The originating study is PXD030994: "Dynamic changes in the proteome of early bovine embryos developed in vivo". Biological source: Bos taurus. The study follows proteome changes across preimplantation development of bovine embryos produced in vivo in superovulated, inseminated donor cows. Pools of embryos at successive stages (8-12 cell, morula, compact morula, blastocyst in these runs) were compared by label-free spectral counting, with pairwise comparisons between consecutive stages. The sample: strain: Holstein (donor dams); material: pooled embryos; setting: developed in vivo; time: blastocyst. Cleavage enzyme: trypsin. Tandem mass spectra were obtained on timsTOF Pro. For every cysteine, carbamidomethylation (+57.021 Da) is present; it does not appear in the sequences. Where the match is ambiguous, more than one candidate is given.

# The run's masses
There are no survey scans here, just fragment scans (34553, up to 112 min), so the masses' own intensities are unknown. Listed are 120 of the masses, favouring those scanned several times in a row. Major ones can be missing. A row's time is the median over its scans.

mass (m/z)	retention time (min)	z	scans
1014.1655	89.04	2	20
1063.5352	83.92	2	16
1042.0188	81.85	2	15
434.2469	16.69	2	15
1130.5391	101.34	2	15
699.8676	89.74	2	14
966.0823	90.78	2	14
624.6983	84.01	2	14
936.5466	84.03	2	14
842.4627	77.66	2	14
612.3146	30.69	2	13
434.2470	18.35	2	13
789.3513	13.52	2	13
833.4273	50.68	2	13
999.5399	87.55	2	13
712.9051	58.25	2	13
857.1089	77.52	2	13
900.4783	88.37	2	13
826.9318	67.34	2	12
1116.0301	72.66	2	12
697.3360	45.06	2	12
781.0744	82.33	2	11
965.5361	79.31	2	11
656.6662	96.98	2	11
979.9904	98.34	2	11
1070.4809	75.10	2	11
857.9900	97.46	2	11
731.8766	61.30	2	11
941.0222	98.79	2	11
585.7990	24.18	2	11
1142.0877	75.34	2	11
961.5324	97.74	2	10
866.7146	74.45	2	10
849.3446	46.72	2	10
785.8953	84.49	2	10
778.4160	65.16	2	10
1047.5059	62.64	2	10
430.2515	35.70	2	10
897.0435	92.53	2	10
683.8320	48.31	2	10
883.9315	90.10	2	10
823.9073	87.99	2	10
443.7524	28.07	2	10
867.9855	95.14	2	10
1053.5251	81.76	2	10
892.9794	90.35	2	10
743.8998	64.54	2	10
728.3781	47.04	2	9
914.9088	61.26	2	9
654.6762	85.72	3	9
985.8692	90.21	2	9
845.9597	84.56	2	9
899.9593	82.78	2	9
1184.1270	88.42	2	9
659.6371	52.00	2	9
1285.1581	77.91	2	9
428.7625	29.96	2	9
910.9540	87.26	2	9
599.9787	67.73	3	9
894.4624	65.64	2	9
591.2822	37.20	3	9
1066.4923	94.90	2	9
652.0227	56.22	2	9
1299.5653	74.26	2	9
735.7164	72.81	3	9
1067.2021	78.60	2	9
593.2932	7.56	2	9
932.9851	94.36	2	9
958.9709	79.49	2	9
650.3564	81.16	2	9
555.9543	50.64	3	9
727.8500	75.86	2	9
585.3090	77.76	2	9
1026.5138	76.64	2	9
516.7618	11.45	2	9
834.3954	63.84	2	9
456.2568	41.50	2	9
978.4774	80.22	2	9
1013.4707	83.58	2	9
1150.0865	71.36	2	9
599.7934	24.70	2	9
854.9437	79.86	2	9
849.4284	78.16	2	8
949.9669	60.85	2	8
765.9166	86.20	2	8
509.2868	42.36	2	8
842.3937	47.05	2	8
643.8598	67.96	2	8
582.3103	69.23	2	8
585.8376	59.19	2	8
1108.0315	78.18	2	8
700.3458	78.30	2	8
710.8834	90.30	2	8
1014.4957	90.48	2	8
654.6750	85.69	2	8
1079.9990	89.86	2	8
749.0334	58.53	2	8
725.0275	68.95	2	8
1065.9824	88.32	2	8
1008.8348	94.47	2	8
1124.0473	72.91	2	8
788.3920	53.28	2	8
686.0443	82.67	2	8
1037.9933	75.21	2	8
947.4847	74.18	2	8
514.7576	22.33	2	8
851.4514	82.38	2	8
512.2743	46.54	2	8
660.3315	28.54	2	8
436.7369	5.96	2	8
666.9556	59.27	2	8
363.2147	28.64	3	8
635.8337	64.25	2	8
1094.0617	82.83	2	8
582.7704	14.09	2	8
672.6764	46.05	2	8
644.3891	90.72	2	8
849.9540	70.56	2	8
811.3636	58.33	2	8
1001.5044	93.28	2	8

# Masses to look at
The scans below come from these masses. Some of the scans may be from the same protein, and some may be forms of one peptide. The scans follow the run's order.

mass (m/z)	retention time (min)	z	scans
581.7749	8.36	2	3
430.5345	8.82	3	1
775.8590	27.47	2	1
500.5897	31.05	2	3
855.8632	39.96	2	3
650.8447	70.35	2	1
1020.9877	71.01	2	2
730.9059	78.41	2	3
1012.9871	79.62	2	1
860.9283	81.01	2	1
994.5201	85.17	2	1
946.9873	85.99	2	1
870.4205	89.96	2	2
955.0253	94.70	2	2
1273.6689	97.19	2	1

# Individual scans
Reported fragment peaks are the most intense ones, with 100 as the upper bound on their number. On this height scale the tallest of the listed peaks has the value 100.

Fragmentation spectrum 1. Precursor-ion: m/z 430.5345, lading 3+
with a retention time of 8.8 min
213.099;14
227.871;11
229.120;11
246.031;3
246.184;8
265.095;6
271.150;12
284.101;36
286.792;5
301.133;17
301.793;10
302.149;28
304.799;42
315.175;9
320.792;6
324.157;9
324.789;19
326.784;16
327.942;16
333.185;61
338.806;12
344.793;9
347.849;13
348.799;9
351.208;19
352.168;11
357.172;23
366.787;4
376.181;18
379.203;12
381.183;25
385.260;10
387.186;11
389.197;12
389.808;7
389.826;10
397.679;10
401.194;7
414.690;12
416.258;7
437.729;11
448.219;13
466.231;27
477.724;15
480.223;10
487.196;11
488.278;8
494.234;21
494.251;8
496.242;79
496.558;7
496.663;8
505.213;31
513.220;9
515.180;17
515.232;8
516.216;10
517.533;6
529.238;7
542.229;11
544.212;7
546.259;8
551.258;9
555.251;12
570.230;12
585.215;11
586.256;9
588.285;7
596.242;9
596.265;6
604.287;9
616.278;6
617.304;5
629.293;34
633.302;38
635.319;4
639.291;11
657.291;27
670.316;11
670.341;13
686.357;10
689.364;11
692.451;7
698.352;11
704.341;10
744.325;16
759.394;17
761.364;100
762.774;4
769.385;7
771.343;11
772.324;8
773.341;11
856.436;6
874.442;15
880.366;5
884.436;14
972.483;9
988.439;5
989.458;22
Peptide: YHDLGAHYSAR, 99%
Source protein: NADH dehydrogenase [ubiquinone] 1 beta subcomplex subunit 10 (NDUFB10, Q02373)
Peak labels:
y3 +SAR 333.185
y4 +Y 496.242
y5 +H 633.302
y6 +A 704.341
y7 +G 761.364
y7++ 381.183
y8 +L 874.442
y8++ 437.729
y9 +D 989.458
y10+++ +H 376.181
b2 +YH 301.133
b4 +DL 529.238
b5 +G 586.256
b6 +A 657.291
b7++ +H 397.679
y3-H2O 315.175
y5-NH3 616.278
y7-NH3 744.325
y8-H2O 856.436
y10-NH3++ 555.251
b6-H2O 639.291
int DLGA 357.172
int LGAH 379.203

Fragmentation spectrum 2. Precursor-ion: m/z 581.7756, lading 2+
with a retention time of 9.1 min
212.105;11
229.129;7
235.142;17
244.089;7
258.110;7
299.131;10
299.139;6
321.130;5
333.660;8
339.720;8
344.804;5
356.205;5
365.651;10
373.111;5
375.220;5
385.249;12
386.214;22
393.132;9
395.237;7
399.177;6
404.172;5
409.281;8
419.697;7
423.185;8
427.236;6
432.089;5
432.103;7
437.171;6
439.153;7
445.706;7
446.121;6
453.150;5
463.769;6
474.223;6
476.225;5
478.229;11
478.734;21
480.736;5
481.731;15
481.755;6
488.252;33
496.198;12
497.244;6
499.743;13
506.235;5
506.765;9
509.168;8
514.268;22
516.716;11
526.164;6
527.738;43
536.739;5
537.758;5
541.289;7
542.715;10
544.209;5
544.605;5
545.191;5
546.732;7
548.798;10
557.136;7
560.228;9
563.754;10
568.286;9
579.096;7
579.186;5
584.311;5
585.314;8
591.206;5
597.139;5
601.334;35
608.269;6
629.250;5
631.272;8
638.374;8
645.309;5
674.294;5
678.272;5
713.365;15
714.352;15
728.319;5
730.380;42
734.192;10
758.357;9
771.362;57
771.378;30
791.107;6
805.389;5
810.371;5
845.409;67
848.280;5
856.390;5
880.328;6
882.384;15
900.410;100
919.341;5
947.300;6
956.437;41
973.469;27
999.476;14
Peptide: YVEGAEQGGPR, 95%
Source protein: Galactose-3-O-sulfotransferase 2 (GAL3ST2, F1MX20)
Peak labels:
y4 386.214
y5 +Q 514.268
y7 +AE 714.352
y8 +G 771.378
y9 +E 900.410
y10 +V 999.476
y5-NH3 497.244
y9-H2O 882.384
b6-H2O 631.272
a2 235.142
Looks chimeric with: STQDEINQAR/2 at m/z 581.28, with y4 488.252, b6 674.294, y6 730.380, y7 845.409, y8 973.469

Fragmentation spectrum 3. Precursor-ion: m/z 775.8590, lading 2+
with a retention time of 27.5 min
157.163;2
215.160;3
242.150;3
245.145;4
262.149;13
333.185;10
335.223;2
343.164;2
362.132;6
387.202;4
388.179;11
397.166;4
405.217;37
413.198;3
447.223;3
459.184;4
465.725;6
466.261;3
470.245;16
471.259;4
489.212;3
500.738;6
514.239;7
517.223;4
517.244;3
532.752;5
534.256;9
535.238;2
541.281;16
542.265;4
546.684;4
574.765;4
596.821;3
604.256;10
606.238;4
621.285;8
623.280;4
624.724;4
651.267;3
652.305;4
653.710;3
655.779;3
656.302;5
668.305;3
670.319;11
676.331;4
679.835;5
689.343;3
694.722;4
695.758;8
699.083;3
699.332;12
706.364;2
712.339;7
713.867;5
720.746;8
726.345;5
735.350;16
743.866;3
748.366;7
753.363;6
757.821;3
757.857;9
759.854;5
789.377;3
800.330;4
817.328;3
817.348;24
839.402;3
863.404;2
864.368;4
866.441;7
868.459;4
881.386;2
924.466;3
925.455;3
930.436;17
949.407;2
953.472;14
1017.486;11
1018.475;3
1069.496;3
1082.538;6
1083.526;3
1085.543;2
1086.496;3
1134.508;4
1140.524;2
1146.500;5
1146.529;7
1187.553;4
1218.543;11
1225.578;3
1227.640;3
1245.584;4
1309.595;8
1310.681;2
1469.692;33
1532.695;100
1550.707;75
Peptide: QLYESLM[+15.9949]EAHASR, 99%
Source protein: Protein MIX23 (MIX23, A4FUI1)
Peak labels:
y2 +SR 262.149
y3 +A 333.185
y4 +H 470.245
y5 +A 541.281
y6 +E 670.319
y7 +M[+15.9949] 817.348
y8 +L 930.436
y8++ 465.725
y9 +S 1017.486
y10 +E 1146.529
y11 +Y 1309.595
b2 +QL 242.150
b3 +Y 405.217
b4 +E 534.256
b5 +S 621.285
b10 1218.543
y6-H2O 652.305
y7-CH4SO 753.363
y7-NH3 800.330
y8-CH4SO 866.441
y9-CH4SO 953.472
y9-NH3++ 500.738
y11-CH4SO 1245.584
b3-H2O 387.202
b3-NH3 388.179
b4-NH3 517.223
b5-NH3 604.256
b7-H2O 863.404
b7-NH3 864.368
b11-CH4SO 1225.578
p-CH4SO++ 743.866

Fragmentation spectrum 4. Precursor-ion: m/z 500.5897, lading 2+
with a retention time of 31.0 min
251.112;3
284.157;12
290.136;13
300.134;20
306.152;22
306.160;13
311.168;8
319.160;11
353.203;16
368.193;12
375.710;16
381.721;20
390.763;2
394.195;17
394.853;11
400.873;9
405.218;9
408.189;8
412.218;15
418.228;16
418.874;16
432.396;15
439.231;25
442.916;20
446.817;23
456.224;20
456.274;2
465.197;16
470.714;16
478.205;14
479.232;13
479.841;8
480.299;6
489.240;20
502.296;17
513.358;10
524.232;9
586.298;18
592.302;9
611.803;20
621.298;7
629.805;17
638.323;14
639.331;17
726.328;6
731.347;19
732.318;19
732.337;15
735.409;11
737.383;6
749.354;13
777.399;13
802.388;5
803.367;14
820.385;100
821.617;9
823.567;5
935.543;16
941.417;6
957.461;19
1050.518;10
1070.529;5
Peptide: unassigned

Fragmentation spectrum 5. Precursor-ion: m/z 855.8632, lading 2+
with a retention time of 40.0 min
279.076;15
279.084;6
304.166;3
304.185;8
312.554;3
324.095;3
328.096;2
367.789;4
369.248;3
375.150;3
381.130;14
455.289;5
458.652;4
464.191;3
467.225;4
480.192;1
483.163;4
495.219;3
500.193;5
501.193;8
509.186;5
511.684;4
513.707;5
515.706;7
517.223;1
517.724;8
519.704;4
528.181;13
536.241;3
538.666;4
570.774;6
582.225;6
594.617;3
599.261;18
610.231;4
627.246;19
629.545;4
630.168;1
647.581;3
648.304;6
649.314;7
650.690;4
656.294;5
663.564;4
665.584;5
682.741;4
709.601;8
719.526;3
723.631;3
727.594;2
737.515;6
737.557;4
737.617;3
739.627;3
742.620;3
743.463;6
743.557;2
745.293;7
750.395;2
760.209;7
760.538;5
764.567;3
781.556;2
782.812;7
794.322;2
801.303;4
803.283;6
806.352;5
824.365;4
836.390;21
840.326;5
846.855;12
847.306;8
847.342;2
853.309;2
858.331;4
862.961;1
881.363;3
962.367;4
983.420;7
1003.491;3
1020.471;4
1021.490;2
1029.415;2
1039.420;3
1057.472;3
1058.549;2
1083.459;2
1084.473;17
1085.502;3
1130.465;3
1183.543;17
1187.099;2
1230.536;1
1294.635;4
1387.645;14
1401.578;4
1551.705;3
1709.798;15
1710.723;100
Peptide: CYGFVTM[+15.9949]STAEEATK, 90%
Source protein: Scaffold attachment factor B (SAFB, A0AAF6DM79)
Peak labels:
y6 648.304
y8 +ST 836.390
y9 +M[+15.9949] 983.420
y10 +T 1084.473
y11 +V 1183.543
y13 +GF 1387.645
b2 +CY 324.095
b4 +GF 528.181
b5 +V 627.246
b8 +TM[+15.9949]S 962.367
y10-CH4SO 1020.471
a4 500.193
a5 599.261
p-H2O++ 846.855
p-NH3++ 847.342
p 1710.723

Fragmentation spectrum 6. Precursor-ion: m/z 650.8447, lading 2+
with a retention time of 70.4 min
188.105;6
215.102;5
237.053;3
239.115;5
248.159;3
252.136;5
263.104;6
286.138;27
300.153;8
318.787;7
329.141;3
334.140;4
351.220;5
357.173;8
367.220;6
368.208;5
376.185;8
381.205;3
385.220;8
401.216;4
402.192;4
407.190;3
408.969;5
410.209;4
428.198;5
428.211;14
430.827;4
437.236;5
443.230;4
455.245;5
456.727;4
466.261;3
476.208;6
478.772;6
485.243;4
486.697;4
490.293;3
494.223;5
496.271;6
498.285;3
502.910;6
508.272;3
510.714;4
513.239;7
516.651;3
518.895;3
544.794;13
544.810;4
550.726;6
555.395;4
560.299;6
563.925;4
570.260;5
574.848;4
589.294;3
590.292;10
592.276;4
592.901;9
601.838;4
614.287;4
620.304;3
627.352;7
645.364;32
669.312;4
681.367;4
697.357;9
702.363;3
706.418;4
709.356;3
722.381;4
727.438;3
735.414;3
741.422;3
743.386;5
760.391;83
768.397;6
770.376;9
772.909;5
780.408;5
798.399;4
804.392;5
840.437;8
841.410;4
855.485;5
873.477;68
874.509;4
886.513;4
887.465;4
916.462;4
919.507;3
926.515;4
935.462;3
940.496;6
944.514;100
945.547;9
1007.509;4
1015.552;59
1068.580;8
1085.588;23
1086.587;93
Peptide: DVAAALDFLHTK, 99%
Source protein: non-specific serine/threonine protein kinase (MKNK1, A0AAA9SGM8)
Peak labels:
y2 +TK 248.159
y3 +H 385.220
y5 +FL 645.364
y6 +D 760.391
y7 +L 873.477
y7++ 437.236
y8 +A 944.514
y9 +A 1015.552
y9++ 508.272
y10 +A 1086.587
b2 +DV 215.102
b3 +A 286.138
b4 +A 357.173
b5 +A 428.211
b9 916.462
y5-H2O 627.352
y8-H2O 926.515
y10-H2O 1068.580
int ALD 300.153
int LDF 376.185
int DFLH 513.239

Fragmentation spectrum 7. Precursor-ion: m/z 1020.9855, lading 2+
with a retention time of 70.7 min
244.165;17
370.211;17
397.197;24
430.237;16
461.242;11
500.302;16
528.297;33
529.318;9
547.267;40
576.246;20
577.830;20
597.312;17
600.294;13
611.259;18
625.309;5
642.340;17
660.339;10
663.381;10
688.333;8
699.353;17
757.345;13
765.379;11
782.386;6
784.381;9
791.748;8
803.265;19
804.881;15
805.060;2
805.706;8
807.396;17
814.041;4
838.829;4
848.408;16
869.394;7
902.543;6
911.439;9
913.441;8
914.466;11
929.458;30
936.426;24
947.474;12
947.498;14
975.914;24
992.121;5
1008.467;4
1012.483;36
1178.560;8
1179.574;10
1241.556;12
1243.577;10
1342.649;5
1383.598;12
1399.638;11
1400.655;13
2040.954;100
Peptide: VDSLLNGTFSAEM[+15.9949]LSSEPK, 90%
Source protein: tRNA (adenine(58)-N(1))-methyltransferase non-catalytic subunit TRM6 (TRMT6, Q2T9V5)
Peak labels:
y2 +PK 244.165
y5 +SSE 547.267
y6 +L 660.339
y7 +M[+15.9949] 807.396
y8 +E 936.426
y11 +FSA 1241.556
y13 +GT 1399.638
y14++ +N 757.345
b5 528.297
b6 +N 642.340
b7 +G 699.353
b9 +TF 947.474
y15-H2O++ 804.881
b4-H2O 397.197
b6-NH3 625.309
b8-H2O 782.386
b9-H2O 929.458
a5 500.302
p-NH3++ 1012.483
p 2040.954

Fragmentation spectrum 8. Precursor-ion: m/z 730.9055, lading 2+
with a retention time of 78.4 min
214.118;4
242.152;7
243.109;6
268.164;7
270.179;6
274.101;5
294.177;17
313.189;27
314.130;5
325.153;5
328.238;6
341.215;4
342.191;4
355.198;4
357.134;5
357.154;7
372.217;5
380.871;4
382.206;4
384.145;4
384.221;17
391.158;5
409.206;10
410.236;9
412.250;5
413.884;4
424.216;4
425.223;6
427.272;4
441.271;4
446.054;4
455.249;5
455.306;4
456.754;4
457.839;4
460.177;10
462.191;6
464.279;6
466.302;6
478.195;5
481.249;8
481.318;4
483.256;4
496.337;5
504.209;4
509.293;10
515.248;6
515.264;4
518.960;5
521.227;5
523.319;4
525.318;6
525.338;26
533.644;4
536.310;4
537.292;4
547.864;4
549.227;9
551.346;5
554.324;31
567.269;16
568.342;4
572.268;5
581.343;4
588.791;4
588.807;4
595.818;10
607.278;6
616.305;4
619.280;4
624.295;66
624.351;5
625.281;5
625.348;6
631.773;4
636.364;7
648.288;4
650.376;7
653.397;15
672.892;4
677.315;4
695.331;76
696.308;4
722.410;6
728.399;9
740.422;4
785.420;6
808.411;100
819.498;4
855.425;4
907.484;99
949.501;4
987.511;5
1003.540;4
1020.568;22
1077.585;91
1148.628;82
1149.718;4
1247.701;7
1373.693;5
Peptide: VNVAGLVLAGSADFK, 99%
Source protein: Eukaryotic peptide chain release factor subunit 1 (ETF1, Q0VCX5)
Peak labels:
y2 +FK 294.177
y3 +D 409.206
y5 +SA 567.269
y6 +G 624.295
y7 +A 695.331
y8 +L 808.411
y9 +V 907.484
y10 +L 1020.568
y11 +G 1077.585
y12 +A 1148.628
y13 +V 1247.701
y13++ 624.351
b2 +VN 214.118
b3 +V 313.189
b4 +A 384.221
b6 +GL 554.324
b7 +V 653.397
y6-NH3 607.278
y7-H2O 677.315
y10-NH3 1003.540
b5-NH3 424.216
b6-H2O 536.310
b6-NH3 537.292
b7-NH3 636.364
b9-H2O 819.498
int GLV 270.179
int SAD 274.101
int VAGL 341.215

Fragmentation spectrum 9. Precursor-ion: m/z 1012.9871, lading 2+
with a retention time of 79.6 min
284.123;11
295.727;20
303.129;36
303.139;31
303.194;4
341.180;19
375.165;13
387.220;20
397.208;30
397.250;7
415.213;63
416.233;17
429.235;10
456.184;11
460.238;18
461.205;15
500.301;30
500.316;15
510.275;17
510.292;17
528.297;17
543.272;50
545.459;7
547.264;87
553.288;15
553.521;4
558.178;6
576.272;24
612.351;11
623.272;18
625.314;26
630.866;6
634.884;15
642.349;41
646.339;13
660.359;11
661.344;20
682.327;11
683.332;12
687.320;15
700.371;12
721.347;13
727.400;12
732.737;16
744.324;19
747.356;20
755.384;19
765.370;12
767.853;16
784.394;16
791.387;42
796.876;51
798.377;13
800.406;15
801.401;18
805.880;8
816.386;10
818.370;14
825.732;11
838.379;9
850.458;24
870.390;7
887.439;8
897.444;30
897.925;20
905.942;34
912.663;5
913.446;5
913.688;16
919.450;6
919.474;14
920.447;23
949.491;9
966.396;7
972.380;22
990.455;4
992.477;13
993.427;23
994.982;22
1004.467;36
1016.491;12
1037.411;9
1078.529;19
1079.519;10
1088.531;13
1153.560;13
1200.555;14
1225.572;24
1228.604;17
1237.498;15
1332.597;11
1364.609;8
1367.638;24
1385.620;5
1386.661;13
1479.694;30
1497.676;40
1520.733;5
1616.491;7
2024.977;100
Against scan 7, this peptide measures about 16.00 Da lighter. Recurring here: that scan's b5, b6 and y5. Moved by the same mass: that scan's y7 to 791.387, y8 to 920.447, y11 to 1225.572.
Peptide: VDSLLNGTFSAEMLSSEPK, 99%
Source protein: tRNA (adenine(58)-N(1))-methyltransferase non-catalytic subunit TRM6 (TRMT6, Q2T9V5)
Peak labels:
y4 460.238
y5 +S 547.264
y6 +L 660.359
y7 +M 791.387
y8 +E 920.447
y10 +SA 1078.529
y11 +F 1225.572
y14 +NGT 1497.676
y15++ +L 805.880
y17++ +SL 905.942
b4 415.213
b5 +L 528.297
b6 +N 642.349
b8 +GT 800.406
y13-H2O++ 683.332
y14-H2O 1479.694
y15-H2O++ 796.876
y17-NH3++ 897.444
b3-H2O 284.123
b4-H2O 397.208
b5-H2O 510.292
b6-NH3 625.314
b7-NH3 682.327
b10-H2O 1016.491
b11-NH3 1088.531
a4 387.220
a5 500.301
p-NH3++ 1004.467
p 2024.977
int EMLS 461.205

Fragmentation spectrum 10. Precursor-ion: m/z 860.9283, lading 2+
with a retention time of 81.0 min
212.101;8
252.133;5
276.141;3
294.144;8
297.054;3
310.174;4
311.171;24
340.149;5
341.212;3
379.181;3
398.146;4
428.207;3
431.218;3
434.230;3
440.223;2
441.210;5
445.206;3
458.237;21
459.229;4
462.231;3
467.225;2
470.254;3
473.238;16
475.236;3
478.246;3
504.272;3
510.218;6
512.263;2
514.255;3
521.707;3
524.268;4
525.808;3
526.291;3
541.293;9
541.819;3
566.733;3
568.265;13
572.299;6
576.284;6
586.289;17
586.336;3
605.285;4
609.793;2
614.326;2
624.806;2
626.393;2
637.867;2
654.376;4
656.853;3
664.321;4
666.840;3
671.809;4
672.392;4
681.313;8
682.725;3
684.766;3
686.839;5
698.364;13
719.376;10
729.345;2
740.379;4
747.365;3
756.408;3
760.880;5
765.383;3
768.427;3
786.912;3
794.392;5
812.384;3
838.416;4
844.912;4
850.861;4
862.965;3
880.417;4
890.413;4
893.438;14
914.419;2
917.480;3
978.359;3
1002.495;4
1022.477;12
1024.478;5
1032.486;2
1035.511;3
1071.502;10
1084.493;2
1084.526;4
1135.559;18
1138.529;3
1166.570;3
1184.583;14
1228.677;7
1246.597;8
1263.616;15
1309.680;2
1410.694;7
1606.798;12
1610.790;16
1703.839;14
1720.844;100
Peptide: NPVFQLESSFVYYK, 99%
Source protein: Galactose-3-O-sulfotransferase 2 (GAL3ST2, F1MX20)
Peak labels:
y2 +YK 310.174
y3 +Y 473.238
y4 +V 572.299
y5 +F 719.376
y7 +SS 893.438
y8 +E 1022.477
y9 +L 1135.559
y10 +Q 1263.616
y11 +F 1410.694
y13 +PV 1606.798
b2 +NP 212.101
b3 +V 311.171
b4 +F 458.237
b5 +Q 586.289
b9 1002.495
y10-NH3 1246.597
b3-NH3 294.144
b4-H2O 440.223
b4-NH3 441.210
p 1720.844

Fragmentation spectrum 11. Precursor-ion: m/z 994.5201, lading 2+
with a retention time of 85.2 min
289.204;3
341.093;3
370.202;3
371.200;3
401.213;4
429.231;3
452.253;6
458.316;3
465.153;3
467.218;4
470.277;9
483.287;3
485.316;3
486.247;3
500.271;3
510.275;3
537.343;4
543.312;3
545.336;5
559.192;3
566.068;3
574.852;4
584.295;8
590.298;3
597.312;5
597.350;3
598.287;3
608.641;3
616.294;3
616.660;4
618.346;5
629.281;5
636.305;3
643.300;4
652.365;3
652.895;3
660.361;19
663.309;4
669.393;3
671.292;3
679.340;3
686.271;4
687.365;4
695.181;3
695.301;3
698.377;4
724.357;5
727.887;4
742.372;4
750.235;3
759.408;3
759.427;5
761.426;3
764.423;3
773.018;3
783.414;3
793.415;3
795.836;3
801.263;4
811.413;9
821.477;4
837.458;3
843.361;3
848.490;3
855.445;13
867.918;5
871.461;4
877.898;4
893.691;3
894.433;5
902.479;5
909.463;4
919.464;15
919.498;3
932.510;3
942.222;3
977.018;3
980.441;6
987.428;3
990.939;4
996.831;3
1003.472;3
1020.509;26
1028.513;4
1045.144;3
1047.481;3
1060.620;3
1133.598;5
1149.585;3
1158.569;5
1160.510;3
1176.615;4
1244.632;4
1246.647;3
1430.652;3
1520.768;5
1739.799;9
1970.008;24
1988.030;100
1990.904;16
Peptide: GLAQVDGTLITCVDSGILR, 99%
Source protein: WD repeat-containing protein 74 (WDR74, Q58D06)
Peak labels:
y4 458.316
y5 +S 545.336
y6 +D 660.361
y7 +V 759.427
y8 +C 919.464
y9 +T 1020.509
y10 +I 1133.598
y11 +L 1246.647
y17++ 909.463
b4 370.202
b6 +VD 584.295
b8 +GT 742.372
b9 +L 855.445
y9-NH3 1003.472
b5-NH3 452.253
b8-H2O 724.357
b9-H2O 837.458
p 1988.030

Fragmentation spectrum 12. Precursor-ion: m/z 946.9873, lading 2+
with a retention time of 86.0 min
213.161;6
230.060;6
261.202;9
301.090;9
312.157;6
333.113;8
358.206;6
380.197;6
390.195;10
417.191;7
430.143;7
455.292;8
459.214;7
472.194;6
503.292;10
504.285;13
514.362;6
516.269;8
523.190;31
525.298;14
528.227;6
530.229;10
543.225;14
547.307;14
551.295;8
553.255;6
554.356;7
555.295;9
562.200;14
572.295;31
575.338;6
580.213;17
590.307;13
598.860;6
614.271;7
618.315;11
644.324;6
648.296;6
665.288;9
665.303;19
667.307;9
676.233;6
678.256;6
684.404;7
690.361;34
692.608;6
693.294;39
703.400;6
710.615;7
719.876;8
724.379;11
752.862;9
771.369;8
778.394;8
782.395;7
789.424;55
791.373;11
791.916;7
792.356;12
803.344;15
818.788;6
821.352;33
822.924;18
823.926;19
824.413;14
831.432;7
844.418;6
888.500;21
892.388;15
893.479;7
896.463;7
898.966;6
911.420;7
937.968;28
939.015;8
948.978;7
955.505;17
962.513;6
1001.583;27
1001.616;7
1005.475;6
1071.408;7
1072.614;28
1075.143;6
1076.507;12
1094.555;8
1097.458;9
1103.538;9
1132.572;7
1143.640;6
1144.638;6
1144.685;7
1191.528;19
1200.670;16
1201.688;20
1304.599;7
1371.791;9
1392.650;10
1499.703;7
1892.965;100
Peptide: TFNCGIGAALVVSEDLVK, 99%
Source protein: Trifunctional purine biosynthetic protein adenosine-3 (GART, Q59A32)
Peak labels:
y6 690.361
y7 +V 789.424
y8 +V 888.500
y9 +L 1001.583
y10 +A 1072.614
y11 +A 1143.640
y12 +G 1200.670
y16++ 822.924
y17++ +F 896.463
b4 523.190
b5 +G 580.213
b6 +I 693.294
b8 +GA 821.352
b9 +A 892.388
b10 +L 1005.475
b5-H2O 562.200
b8-H2O 803.344
a6 665.303
p-H2O++ 937.968
p 1892.965
y11 iso1 1144.638

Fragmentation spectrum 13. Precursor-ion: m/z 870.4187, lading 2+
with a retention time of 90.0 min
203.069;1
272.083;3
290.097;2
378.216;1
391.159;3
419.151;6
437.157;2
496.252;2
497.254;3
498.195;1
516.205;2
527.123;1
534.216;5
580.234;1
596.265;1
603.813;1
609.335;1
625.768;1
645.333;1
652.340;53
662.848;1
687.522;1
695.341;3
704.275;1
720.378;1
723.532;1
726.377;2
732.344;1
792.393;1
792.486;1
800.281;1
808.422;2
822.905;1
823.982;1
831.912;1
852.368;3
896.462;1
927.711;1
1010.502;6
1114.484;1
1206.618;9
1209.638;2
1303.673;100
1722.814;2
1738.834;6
Peptide: SDSFPPVTNWLWYK, 99%
Source protein: Basigin (BSG, A0AAA9SSZ2)
Peak labels:
y3 +WYK 496.252
y4 +L 609.335
y7 +TNW 1010.502
y9 +PV 1206.618
y9++ 603.813
y10 +P 1303.673
y10++ 652.340
b3 +SDS 290.097
b5 +FP 534.216
b3-H2O 272.083
b4-H2O 419.151
b5-H2O 516.205
b10-NH3 1114.484
int PPVTNW 695.341

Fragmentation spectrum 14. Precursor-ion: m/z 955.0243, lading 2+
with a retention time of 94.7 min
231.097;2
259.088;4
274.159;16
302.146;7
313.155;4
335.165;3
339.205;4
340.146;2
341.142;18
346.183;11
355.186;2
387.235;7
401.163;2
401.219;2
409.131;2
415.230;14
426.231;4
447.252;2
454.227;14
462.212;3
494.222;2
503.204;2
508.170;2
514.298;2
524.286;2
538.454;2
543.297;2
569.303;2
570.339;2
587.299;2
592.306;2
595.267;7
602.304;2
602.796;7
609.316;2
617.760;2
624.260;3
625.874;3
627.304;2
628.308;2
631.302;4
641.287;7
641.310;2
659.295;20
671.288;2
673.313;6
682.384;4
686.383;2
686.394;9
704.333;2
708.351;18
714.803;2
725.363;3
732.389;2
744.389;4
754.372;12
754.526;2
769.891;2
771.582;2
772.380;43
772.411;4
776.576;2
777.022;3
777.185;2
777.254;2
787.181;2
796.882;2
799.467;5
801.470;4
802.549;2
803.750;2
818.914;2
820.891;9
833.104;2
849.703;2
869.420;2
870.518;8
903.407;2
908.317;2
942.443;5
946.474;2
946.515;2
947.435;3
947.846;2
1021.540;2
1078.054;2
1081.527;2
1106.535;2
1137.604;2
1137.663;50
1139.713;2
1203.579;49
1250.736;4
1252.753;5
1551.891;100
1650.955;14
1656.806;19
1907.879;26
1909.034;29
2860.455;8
Peptide: EEVPGFIPGLAILQVGNR, 90%
Source protein: C-1-tetrahydrofolate synthase, cytoplasmic (MTHFD1, A4FUD0)
Peak labels:
y3 +GNR 346.183
y6 +LQV 686.394
y7 +I 799.467
y8 +A 870.518
y11 +PGL 1137.663
y12 +I 1250.736
y12++ 625.874
y15 +PGF 1551.891
y16 +V 1650.955
b2 +EE 259.088
b6 659.295
b7 +I 772.380
b8 +P 869.420
b3-H2O 340.146
b5-H2O 494.222
b6-H2O 641.287
b7-H2O 754.372
b10-H2O 1021.540
a2 231.097
a6 631.302
a7 744.389
p-NH3++ 946.515
p 1909.034
int PGF 302.146
int PGFI 415.230
int PGFIPG 569.303

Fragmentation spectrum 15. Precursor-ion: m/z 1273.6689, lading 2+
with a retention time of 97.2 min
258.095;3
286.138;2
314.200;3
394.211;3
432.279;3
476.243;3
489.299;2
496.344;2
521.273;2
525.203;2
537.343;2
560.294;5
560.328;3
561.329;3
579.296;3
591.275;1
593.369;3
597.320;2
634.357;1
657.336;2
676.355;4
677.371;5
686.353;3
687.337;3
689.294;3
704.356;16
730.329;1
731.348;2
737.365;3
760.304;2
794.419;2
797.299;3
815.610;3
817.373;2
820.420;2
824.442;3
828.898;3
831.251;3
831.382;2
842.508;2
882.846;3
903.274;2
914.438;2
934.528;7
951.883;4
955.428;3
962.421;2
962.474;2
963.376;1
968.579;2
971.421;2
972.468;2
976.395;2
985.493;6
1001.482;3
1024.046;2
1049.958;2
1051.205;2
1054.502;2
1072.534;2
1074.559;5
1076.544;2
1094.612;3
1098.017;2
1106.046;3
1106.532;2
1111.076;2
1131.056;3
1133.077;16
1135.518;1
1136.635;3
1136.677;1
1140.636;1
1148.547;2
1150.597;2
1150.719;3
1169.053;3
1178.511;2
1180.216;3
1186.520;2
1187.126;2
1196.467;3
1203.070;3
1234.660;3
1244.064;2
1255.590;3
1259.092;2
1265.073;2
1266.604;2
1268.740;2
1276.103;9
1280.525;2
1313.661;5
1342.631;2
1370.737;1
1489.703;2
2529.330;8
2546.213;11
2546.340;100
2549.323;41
Peptide: GVEITGFPEAQALGLEVFQAGTALK, 90%
Source protein: Trifunctional purine biosynthetic protein adenosine-3 (GART, Q59A32)
Peak labels:
y4 432.279
y5 +G 489.299
y9 934.528
y20++ 1024.046
y21++ +T 1074.559
b3 +GVE 286.138
b7 704.356
b10 +PEA 1001.482
b13 +QAL 1313.661
b7-H2O 686.353
p 2546.340

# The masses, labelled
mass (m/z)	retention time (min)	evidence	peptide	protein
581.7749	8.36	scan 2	YVEGAEQGGPR	GAL3ST2
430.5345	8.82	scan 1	YHDLGAHYSAR	NDUFB10
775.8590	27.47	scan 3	QLYESLM[+15.9949]EAHASR	MIX23
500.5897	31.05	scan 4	no label	-
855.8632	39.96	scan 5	CYGFVTM[+15.9949]STAEEATK	SAFB
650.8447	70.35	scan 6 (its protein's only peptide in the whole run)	DVAAALDFLHTK	MKNK1 (rests on one peptide)
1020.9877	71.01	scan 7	VDSLLNGTFSAEM[+15.9949]LSSEPK	TRMT6
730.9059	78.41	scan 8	VNVAGLVLAGSADFK	ETF1
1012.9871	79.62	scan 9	VDSLLNGTFSAEMLSSEPK	TRMT6
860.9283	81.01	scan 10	NPVFQLESSFVYYK	GAL3ST2
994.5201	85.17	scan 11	GLAQVDGTLITCVDSGILR	WDR74
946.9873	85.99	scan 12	TFNCGIGAALVVSEDLVK	GART
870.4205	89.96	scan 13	SDSFPPVTNWLWYK	BSG
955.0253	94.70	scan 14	EEVPGFIPGLAILQVGNR	MTHFD1
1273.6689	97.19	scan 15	GVEITGFPEAQALGLEVFQAGTALK	GART

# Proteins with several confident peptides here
- Scans 2 and 10: 2 peptides of Galactose-3-O-sulfotransferase 2 (GAL3ST2, F1MX20). These scans cover residues 101-111 and 144-157 of its 399 residues.
- Scans 12 and 15: 2 peptides of Trifunctional purine biosynthetic protein adenosine-3 (GART, Q59A32). These scans cover residues 351-375 and 730-747 of its 1010 residues.